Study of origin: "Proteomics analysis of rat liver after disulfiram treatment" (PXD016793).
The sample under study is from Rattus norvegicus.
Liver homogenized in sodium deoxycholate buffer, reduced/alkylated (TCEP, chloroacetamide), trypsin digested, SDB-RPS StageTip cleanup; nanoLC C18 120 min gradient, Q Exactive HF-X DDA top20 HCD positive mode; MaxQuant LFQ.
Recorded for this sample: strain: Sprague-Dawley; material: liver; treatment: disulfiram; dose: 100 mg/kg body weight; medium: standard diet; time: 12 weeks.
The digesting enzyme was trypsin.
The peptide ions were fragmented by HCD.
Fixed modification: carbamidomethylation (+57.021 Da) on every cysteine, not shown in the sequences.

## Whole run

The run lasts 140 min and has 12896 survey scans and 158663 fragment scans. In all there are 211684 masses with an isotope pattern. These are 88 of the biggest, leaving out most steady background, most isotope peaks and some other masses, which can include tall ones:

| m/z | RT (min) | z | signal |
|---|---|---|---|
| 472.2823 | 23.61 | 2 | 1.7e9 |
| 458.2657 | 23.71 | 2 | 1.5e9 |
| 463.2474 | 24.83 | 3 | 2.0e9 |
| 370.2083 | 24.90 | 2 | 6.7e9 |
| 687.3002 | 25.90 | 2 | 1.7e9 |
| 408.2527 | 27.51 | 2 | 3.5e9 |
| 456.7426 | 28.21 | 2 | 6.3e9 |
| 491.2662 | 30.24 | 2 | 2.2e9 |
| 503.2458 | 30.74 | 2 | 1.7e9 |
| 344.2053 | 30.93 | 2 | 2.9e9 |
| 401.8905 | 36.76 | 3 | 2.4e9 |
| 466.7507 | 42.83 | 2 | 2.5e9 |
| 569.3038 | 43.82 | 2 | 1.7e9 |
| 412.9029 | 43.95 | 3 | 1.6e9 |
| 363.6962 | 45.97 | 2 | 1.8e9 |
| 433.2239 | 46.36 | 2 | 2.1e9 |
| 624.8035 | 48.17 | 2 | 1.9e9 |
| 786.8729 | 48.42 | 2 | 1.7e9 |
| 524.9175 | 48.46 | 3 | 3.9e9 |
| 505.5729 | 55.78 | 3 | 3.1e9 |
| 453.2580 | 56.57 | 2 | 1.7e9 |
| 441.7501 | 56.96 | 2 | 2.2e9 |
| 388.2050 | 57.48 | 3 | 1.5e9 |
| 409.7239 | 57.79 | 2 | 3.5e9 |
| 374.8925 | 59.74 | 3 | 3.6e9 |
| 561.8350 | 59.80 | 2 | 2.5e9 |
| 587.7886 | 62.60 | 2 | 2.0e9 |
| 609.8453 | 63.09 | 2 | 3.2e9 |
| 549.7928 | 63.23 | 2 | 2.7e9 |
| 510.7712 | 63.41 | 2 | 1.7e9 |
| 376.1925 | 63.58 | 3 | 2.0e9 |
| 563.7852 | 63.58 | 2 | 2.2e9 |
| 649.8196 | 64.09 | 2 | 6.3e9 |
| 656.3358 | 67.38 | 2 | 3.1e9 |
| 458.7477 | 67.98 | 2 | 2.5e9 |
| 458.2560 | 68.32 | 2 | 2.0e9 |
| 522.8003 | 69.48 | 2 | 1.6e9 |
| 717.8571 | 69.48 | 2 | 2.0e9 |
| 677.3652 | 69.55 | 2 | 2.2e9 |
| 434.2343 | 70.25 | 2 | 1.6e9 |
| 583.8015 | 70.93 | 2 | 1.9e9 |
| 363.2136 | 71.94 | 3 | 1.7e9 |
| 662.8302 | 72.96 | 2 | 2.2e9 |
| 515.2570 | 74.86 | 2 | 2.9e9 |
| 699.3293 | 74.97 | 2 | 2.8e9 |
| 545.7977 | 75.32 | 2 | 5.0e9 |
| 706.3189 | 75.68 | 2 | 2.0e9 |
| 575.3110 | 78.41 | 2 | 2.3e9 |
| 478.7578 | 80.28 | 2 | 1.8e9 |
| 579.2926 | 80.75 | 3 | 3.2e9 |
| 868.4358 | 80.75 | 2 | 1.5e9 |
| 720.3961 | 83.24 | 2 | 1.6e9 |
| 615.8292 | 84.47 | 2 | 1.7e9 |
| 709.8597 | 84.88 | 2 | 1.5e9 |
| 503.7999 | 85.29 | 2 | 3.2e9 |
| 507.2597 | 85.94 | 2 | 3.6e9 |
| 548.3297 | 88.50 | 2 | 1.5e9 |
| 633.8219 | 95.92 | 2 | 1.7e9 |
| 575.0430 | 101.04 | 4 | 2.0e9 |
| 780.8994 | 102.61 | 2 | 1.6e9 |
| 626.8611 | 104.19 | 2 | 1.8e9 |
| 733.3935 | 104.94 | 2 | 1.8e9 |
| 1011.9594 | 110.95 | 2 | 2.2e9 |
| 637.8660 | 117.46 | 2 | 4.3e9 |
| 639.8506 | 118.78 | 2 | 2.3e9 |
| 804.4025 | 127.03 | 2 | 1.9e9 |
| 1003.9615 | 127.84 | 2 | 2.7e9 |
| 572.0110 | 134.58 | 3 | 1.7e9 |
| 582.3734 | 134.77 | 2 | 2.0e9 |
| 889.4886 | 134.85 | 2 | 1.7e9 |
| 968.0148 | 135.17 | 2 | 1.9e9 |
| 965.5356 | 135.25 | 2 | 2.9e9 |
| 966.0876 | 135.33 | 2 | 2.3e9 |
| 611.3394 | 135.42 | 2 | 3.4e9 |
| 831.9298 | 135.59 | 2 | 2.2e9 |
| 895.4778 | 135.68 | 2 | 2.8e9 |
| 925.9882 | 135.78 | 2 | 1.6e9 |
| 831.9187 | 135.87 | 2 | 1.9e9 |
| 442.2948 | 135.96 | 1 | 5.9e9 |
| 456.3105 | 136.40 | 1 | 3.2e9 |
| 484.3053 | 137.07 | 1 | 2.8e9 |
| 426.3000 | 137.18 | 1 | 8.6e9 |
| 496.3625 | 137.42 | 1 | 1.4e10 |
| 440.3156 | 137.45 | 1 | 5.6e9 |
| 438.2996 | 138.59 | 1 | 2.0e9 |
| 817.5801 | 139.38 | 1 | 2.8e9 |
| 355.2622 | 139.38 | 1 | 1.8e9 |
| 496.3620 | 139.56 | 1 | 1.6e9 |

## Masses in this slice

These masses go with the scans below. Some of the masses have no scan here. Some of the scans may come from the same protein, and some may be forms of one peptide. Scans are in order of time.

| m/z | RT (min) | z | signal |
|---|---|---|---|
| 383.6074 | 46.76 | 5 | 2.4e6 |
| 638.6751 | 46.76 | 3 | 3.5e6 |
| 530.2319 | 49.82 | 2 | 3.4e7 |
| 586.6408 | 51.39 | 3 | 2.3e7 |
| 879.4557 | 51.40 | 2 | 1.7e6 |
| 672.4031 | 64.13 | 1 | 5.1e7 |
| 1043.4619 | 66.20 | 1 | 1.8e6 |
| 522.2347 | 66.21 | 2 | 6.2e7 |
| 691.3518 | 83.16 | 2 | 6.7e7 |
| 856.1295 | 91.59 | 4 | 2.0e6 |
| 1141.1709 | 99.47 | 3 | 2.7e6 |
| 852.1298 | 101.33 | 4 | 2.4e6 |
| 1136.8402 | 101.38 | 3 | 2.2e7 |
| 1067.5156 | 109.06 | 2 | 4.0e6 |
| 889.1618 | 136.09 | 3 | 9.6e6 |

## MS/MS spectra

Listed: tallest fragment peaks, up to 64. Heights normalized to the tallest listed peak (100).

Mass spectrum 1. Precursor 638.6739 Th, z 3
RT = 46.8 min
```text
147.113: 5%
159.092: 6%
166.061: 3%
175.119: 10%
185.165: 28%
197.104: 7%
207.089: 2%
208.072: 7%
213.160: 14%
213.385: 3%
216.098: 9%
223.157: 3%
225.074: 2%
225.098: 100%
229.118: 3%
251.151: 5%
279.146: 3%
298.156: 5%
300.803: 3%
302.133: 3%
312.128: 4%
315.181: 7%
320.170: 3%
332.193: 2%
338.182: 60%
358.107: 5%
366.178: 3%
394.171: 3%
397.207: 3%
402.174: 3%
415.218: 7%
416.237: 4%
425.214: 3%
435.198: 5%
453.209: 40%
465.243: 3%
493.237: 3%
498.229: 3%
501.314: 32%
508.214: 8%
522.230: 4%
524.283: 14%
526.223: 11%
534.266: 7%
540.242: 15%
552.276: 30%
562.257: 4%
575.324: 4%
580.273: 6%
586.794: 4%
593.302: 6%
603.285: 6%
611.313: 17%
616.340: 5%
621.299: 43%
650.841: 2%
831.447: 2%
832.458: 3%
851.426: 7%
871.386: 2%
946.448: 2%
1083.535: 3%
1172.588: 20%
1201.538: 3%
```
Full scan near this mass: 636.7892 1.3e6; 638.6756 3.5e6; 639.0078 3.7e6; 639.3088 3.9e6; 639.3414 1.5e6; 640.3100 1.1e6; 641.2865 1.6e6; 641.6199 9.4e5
Rank 1: VLSQWKPEDSKDPTKR [90%]
Fragment ions: y_1+ 175.119, y_4+ 501.314, y_5+ 616.340, y_7++ 416.237, y_10+ 1172.588, y_10++ 586.794, y_11++ 650.841, y_14++ 851.426, b_2+ 213.160, b_9+ 1083.535, y_8-NH3++ 465.243, a_2+ 185.165, SQW internal 402.174, immonium W 159.092

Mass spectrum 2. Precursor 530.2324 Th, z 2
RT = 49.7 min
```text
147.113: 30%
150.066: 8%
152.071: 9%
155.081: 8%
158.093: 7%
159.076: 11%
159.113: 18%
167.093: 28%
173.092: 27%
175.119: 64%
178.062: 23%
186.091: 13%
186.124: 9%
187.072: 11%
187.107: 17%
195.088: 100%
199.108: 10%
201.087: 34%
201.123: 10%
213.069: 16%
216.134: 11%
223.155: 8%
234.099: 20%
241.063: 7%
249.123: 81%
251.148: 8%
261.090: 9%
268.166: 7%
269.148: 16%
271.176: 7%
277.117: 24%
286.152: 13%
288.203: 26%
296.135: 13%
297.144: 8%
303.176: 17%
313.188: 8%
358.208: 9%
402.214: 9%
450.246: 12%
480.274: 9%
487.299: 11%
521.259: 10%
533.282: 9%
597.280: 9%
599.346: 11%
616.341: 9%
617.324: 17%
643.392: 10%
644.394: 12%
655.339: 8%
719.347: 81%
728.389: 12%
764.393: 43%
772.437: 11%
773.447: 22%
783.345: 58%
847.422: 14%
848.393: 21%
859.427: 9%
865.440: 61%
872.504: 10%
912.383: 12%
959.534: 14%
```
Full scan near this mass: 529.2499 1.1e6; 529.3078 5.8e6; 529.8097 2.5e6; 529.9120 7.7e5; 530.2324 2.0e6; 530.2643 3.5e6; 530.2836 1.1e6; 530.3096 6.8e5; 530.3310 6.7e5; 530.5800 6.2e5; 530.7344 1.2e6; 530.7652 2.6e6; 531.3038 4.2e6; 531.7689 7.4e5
Rank 1: FEGEM[Oxidation]FQR [99%]
Fragment ions: y_1+ 175.119, y_2+ 303.176, y_3+ 450.246, y_4+ 597.280, y_6+ 783.345, y_7+ 912.383, b_2+ 277.117, y_1-NH3+ 158.093, y_2-NH3+ 286.152, y_4-CH4SO+ 533.282, y_6-CH4SO+ 719.347, y_7-CH4SO+ 848.393, a_2+ 249.123
Probable second peptide in the scan: GHTFAEELR (2+, m/z 530.26): b_2+ 195.088, y_2+ 288.203, b_3+ 296.135, y_5+ 617.324, y_6+ 764.393, y_7+ 865.440

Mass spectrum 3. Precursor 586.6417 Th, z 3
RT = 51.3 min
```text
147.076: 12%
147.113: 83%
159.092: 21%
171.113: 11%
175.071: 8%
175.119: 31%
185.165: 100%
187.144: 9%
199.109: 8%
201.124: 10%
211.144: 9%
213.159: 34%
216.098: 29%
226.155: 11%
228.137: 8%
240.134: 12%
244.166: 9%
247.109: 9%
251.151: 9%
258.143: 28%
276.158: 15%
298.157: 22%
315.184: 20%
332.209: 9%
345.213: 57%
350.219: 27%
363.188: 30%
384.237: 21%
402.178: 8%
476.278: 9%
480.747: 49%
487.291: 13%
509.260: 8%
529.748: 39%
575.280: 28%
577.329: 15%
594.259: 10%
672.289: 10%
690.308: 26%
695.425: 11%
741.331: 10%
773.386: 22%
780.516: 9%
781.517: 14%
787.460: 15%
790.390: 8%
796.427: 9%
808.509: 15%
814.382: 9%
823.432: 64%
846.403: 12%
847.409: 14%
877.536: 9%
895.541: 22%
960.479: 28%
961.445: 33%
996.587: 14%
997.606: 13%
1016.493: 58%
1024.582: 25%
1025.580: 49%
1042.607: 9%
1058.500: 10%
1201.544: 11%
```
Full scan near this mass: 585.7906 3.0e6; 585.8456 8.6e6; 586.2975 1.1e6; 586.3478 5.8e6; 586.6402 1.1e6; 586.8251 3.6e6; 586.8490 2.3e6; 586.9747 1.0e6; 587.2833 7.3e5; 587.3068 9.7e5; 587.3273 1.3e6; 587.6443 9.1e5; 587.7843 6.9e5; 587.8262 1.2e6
Against scan 1, the neutral mass is about 156.10 Da lighter. Recurring here: scan 1's b_2+. Shifted by that mass, divided by the ion's charge: scan 1's y_4+ to 345.213 (y_3+ here), y_10+ to 1016.493 (y_9+ here), y_14++ to 773.386 (y_13++ here).
Rank 1: VLSQWKPEDSKDPTK [90%]
Fragment ions: y_1+ 147.113, y_3+ 345.213, y_7+ 790.390, y_9+ 1016.493, y_13++ 773.386, b_2+ 213.159, a_2+ 185.165, SQW internal 402.178, immonium W 159.092
Probable second peptide in the scan: LNRPLTLSEK (2+, m/z 585.85): y_3+ 363.188, b_3+ 384.237, b_6+ 695.425, y_7+ 787.460, b_7+ 808.509, b_8+ 895.541, b_9+ 1024.582

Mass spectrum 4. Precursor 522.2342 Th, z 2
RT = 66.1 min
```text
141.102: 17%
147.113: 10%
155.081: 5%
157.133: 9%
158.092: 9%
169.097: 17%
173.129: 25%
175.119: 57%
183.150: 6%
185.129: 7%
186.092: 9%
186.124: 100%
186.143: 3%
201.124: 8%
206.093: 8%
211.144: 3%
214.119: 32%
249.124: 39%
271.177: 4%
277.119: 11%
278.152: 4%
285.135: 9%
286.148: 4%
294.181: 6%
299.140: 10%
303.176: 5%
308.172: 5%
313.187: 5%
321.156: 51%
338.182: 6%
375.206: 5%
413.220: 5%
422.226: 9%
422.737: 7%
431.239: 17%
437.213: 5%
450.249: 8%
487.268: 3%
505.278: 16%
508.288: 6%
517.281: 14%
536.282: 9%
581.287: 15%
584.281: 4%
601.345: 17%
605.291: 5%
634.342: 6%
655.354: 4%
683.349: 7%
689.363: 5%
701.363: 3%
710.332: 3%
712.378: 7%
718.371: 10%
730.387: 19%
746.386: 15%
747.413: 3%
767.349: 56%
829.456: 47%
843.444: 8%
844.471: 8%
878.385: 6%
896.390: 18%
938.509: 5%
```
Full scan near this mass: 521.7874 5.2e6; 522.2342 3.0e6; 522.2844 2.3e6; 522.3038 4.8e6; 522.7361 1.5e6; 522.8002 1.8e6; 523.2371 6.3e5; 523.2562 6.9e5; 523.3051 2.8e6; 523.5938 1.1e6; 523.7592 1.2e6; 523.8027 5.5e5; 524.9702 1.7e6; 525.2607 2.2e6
Against scan 2, the neutral mass is about 16.00 Da lighter. The peaks in common include scan 2's b_2+, y_1+, y_2+ and y_3+. Moved by the same mass: that scan's y_4+ to 581.287, y_6+ to 767.349, y_7+ to 896.390.
Rank 1: FEGEMFQR [99%]
Fragment ions: y_1+ 175.119, y_2+ 303.176, y_3+ 450.249, y_4+ 581.287, y_5+ 710.332, y_6+ 767.349, y_7+ 896.390, b_2+ 277.119, y_1-NH3+ 158.092, y_2-NH3+ 286.148, y_7-H2O+ 878.385, a_2+ 249.124
Probable second peptide in the scan: NVVEGIHFK (2+, m/z 521.79): y_1+ 147.113, b_2+ 214.119, y_2+ 294.181, b_3+ 313.187, y_3+ 431.239, y_5+ 601.345, y_6+ 730.387, y_7+ 829.456

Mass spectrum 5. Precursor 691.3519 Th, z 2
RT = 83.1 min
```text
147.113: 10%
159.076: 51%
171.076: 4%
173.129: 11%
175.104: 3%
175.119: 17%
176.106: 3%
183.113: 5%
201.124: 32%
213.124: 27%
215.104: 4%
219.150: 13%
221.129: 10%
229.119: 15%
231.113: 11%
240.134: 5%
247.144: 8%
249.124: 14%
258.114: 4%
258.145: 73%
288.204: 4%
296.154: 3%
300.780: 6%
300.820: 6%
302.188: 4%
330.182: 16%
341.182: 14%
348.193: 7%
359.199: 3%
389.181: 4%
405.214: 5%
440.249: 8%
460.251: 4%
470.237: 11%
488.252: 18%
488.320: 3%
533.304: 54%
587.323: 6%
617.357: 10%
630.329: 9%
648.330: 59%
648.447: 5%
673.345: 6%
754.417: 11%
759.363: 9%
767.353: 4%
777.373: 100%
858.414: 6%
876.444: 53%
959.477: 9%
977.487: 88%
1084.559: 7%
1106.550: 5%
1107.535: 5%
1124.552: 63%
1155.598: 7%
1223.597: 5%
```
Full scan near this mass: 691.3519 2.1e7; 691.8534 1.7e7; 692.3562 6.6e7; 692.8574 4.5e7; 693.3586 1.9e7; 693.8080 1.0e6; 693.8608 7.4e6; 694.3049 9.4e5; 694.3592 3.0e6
Rank 1: SAVFTVEN[Deamidated]GSTIR [99%]
Fragment ions: y_1+ 175.119, y_2+ 288.204, y_5+ 533.304, y_6+ 648.330, y_7+ 777.373, y_8+ 876.444, y_9+ 977.487, y_10+ 1124.552, b_2+ 159.076, b_3+ 258.145, b_4+ 405.214, y_7-H2O+ 759.363, y_9-H2O+ 959.477, y_10-H2O+ 1106.550, y_10-NH3+ 1107.535, b_3-H2O+ 240.134, b_5-H2O+ 488.252, b_6-H2O+ 587.323, TV-CO internal 173.129, TV-H2O internal 183.113, TV internal 201.124, VF-CO internal 219.150, FT-CO internal 221.129, VE internal 229.119, FT-H2O internal 231.113, VF internal 247.144, FT internal 249.124, VFT-H2O internal 330.182, VFT internal 348.193

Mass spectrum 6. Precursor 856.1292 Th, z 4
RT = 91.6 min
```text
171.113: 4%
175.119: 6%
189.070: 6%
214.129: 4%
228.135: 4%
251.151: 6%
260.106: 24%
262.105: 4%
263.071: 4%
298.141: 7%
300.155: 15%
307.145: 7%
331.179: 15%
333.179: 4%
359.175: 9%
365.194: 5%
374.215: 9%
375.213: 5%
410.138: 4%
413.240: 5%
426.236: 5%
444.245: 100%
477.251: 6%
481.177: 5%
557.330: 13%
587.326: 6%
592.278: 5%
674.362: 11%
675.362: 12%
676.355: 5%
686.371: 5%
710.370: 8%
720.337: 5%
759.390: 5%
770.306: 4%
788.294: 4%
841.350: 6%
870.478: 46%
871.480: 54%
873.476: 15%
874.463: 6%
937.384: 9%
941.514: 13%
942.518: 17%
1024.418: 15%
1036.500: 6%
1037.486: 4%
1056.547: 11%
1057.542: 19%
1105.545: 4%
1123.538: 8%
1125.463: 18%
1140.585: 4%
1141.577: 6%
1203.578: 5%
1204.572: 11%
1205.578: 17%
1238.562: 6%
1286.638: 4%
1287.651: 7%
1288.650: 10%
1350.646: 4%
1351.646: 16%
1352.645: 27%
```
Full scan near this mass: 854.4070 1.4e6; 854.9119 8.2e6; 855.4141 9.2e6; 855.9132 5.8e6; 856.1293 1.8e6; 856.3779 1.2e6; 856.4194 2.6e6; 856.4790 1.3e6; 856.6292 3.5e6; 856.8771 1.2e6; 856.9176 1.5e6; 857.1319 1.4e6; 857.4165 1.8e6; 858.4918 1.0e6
Rank 1: LHNPPTVNYSPNEGQM[Oxidation]DLCITSGCQDGLCK [90%]
Fragment ions: y_2+ 307.145, y_4+ 477.251, y_5+ 592.278, y_6+ 720.337, y_8+ 937.384, y_9+ 1024.418, y_10+ 1125.463, y_11+ 1238.562, b_2+ 251.151, b_3+ 365.194, b_10-H2O+ 1105.545, b_11-NH3+ 1203.578
Probable second peptide in the scan: MGAVFM[Oxidation]DAPVSGGVGAAR (2+, m/z 854.91): y_1+ 175.119, b_2+ 189.070, b_3+ 260.106, b_4+ 359.175, y_4+ 374.215, y_7+ 587.326, y_8+ 674.362, y_10+ 870.478, y_11+ 941.514, y_12+ 1056.547, y_14+ 1350.646

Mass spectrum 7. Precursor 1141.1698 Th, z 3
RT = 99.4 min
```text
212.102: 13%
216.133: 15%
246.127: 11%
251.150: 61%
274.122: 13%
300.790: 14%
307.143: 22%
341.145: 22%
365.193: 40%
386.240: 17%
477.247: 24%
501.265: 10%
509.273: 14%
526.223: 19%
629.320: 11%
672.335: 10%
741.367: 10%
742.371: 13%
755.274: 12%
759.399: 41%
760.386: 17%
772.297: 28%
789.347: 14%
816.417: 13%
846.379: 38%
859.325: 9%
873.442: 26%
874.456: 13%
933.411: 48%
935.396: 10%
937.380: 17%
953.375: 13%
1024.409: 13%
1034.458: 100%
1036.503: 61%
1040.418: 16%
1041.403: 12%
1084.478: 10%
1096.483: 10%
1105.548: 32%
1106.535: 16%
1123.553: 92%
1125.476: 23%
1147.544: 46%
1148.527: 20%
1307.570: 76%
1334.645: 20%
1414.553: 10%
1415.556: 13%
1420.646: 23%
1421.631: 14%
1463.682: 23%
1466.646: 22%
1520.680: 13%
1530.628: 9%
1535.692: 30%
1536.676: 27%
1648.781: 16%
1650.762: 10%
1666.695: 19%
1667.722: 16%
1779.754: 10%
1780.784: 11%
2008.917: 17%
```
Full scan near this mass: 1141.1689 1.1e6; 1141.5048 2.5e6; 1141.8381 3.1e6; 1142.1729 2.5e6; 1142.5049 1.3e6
Same neutral mass as scan 6, at another charge, but 8 min later. Shared peaks include that scan's b_2+, b_3+, y_2+, y_4+, y_8+, y_9+ and y_10+.
Rank 1: LHNPPTVNYSPNEGQM[Oxidation]DLCITSGCQDGLCK [90%]
Fragment ions: y_2+ 307.143, y_4+ 477.247, y_8+ 937.380, y_9+ 1024.409, y_10+ 1125.476, b_2+ 251.150, b_3+ 365.193, b_8+ 873.442, b_9+ 1036.503, b_10+ 1123.553, b_12+ 1334.645, b_13+ 1463.682, b_15+ 1648.781, b_10-H2O+ 1105.548, b_10-NH3+ 1106.535, PNE internal 341.145, PPTVN internal 509.273, PNEGQ internal 526.223, PPTVNY internal 672.335

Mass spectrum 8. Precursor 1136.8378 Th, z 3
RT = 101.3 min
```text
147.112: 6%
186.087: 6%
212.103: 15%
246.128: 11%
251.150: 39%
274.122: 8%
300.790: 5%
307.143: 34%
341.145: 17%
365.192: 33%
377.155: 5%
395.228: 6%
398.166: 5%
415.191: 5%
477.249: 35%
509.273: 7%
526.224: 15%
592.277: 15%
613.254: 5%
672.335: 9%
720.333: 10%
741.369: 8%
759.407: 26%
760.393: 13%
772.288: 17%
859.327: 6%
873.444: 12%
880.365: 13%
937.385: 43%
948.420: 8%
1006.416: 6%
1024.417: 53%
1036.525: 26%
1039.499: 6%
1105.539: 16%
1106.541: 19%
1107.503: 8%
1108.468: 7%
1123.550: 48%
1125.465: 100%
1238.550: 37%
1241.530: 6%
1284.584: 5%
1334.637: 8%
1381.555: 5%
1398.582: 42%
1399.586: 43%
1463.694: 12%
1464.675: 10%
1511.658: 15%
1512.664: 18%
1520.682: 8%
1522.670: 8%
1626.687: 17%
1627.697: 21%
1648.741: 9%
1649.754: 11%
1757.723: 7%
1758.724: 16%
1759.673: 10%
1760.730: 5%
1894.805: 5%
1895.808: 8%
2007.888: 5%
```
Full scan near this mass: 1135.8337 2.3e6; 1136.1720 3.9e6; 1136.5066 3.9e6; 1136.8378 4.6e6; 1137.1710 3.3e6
Rank 1: LHNPPTVNYSPNEGQ[Deamidated]MDLCITSGCQDGLCK picked at isotope +2 [35%] / LHNPPTVNYSPN[Deamidated]EGQMDLCITSGCQDGLCK picked at isotope +2 [30%] / LHNPPTVNYSPNEGQMDLCITSGCQDGLCK picked at isotope +3 [20%]
Either deamidation, or the instrument picked a heavier isotope.
Fragment ions (top candidate): y_1+ 147.112, y_2+ 307.143, y_4+ 477.249, y_5+ 592.277, y_6+ 720.333, y_7+ 880.365, y_8+ 937.385, y_9+ 1024.417, y_10+ 1125.465, y_11+ 1238.550, y_12+ 1398.582, y_13+ 1511.658, y_14+ 1626.687, y_15+ 1757.723, b_2+ 251.150, b_3+ 365.192, b_7+ 759.407, b_8+ 873.444, b_9+ 1036.525, b_10+ 1123.550, b_12+ 1334.637, b_13+ 1463.694, b_15+ 1649.754, b_17+ 1895.808, b_17++ 948.420, y_9-H2O+ 1006.416, y_12-NH3+ 1381.555, y_27-H2O++ 1512.664, b_10-H2O+ 1105.539, b_10-NH3+ 1106.541, b_25-NH3++ 1399.586, NP internal 212.103, LC-CO internal 246.128, LC internal 274.122, PNE internal 341.145, PPTV internal 395.228, PNEG internal 398.166, PPTVN internal 509.273, PPTVNY internal 672.335, y_14+ iso1 1627.697, y_15+ iso1 1758.724

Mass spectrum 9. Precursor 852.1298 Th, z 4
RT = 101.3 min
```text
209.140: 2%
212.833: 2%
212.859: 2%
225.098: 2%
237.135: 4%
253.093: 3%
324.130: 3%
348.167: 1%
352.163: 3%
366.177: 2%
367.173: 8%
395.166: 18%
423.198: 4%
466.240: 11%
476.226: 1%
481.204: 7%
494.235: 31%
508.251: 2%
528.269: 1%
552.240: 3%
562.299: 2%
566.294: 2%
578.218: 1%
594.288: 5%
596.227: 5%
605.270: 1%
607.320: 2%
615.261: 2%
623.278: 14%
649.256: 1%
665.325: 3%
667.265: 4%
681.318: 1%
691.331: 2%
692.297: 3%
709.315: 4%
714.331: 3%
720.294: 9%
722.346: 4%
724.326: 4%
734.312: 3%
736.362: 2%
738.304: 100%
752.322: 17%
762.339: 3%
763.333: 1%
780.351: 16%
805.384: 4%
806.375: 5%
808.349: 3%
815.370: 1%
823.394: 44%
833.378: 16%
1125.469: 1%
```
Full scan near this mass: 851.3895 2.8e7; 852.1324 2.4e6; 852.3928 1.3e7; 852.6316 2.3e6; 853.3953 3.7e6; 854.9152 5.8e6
Rank 1: LHNPPTVNYSPNEGQMDLCITSGCQDGLCK [60%] / another sequence or form [40%]
Fragment ions: y_10+ 1125.469, y_6-NH3++ 352.163, b_3-NH3+ 348.167

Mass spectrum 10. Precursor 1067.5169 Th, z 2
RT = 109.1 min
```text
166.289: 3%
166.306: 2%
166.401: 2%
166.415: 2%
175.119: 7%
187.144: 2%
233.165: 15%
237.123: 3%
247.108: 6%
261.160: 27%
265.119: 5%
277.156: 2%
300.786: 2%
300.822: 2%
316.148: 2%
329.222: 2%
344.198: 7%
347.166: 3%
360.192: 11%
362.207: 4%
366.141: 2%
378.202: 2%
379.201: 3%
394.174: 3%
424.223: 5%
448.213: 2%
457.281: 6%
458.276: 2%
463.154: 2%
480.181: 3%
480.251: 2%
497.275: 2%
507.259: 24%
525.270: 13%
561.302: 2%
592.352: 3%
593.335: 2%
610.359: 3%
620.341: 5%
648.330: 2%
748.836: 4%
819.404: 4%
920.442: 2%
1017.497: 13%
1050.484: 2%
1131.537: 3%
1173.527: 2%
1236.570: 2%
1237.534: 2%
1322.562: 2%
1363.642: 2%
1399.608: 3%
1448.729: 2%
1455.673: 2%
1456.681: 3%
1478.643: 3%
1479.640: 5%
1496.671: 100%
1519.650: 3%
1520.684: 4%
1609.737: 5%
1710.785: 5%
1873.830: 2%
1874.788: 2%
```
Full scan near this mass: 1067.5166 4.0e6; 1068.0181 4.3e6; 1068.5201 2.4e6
Rank 1: FLYTIPNGN[Ammonia-loss]NPTGNSLTGDR [40%] / FLYTIPN[Ammonia-loss]GNNPTGNSLTGDR [35%] / another sequence or form [25%]
Positional isomers that this scan does not fully resolve.
Fragment ions (top candidate): y_1+ 175.119, y_3+ 347.166, y_4+ 448.213, y_5+ 561.302, y_6+ 648.330, y_8+ 819.404, y_9+ 920.442, y_10+ 1017.497, y_11+ 1131.537, y_14+ 1399.608, y_15+ 1496.671, y_15++ 748.836, y_16+ 1609.737, y_17+ 1710.785, b_2+ 261.160, b_3+ 424.223, b_4+ 525.270, y_15-H2O+ 1478.643, y_15-NH3+ 1479.640, b_4-H2O+ 507.259, b_5-H2O+ 620.341, a_2+ 233.165, a_4+ 497.275, YT-CO internal 237.123, YT-H2O internal 247.108, YT internal 265.119, LY internal 277.156, LYT-H2O internal 360.192, PNGN[Ammonia-loss] internal 366.141, LYT internal 378.202, PNGN[Ammonia-loss]N internal 480.181

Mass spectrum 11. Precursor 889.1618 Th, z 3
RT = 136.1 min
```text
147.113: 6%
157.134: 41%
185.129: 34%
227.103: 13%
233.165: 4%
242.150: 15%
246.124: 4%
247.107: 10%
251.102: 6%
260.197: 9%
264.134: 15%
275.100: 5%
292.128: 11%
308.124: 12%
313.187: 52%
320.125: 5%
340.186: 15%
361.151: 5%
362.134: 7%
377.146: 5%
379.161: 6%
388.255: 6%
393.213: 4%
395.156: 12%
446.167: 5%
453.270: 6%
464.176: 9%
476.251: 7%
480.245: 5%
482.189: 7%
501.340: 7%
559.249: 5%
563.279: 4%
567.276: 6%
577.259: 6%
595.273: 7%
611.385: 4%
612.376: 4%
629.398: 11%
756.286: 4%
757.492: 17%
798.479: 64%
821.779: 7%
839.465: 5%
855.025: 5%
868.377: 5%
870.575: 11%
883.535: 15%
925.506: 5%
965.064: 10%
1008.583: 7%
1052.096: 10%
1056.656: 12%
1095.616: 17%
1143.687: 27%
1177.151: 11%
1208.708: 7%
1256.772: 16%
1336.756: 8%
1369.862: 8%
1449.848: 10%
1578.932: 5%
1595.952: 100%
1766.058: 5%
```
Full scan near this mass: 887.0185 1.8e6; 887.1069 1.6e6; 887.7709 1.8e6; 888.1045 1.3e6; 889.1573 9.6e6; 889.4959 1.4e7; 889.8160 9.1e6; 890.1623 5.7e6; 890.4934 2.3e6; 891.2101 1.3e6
Rank 1: ALQYSSSYGIPELLSWLKQLQIK [99%]
Fragment ions: y_1+ 147.113, y_2+ 260.197, y_3+ 388.255, y_4+ 501.340, y_5+ 629.398, y_6+ 757.492, y_7+ 870.575, y_8+ 1056.656, y_9+ 1143.687, y_10+ 1256.772, y_11+ 1369.862, y_13+ 1595.952, y_13++ 798.479, y_14++ 855.025, y_15+ 1766.058, y_15++ 883.535, y_16++ 965.064, y_17++ 1008.583, y_18++ 1052.096, y_19++ 1095.616, y_20++ 1177.151, b_2+ 185.129, b_3+ 313.187, b_4+ 476.251, b_5+ 563.279, y_5-NH3+ 612.376, y_13-NH3+ 1578.932, a_2+ 157.134, PE internal 227.103, LQ internal 242.150, YS internal 251.102, QY-CO internal 264.134, QY internal 292.128, SYG internal 308.124, IPE internal 340.186, QYS-H2O internal 361.151, QYS internal 379.161, SSYG internal 395.156, IPEL internal 453.270

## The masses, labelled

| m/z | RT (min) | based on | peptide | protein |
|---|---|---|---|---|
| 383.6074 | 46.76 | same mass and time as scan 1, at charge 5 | VLSQWKPEDSKDPTKR | Aadat |
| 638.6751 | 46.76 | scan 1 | VLSQWKPEDSKDPTKR | Aadat |
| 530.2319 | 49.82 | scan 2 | FEGEM[Oxidation]FQR | Aadat |
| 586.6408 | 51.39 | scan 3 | VLSQWKPEDSKDPTK | Aadat |
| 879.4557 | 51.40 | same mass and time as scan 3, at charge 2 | VLSQWKPEDSKDPTK | Aadat |
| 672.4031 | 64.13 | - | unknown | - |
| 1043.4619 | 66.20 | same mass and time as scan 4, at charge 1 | FEGEMFQR | Aadat |
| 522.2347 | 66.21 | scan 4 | FEGEMFQR | Aadat |
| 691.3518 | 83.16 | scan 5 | SAVFTVEN[Deamidated]GSTIR | Aadat |
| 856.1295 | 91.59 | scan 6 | LHNPPTVNYSPNEGQM[Oxidation]DLCITSGCQDGLCK | Aadat |
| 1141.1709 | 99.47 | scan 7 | LHNPPTVNYSPNEGQM[Oxidation]DLCITSGCQDGLCK | Aadat |
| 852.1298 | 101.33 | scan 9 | LHNPPTVNYSPNEGQMDLCITSGCQDGLCK (uncertain) | Aadat, if the peptide is right |
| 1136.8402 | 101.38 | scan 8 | LHNPPTVNYSPNEGQ[Deamidated]MDLCITSGCQDGLCK picked at isotope +2 (uncertain) | Aadat |
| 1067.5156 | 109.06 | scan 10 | FLYTIPNGN[Ammonia-loss]NPTGNSLTGDR (only a guess) | Aadat, if the peptide is right |
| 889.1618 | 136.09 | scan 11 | ALQYSSSYGIPELLSWLKQLQIK | Aadat |

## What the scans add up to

- Scans 1, 2, 3, 4, 5, 6, 7, 8 and 11: 6 peptides of Kynurenine/alpha-aminoadipate aminotransferase, mitochondrial (Aadat, Q64602). These scans cover residues 50-123 and 174-189 of its 425 residues. Scans 9 and 10 may belong here too.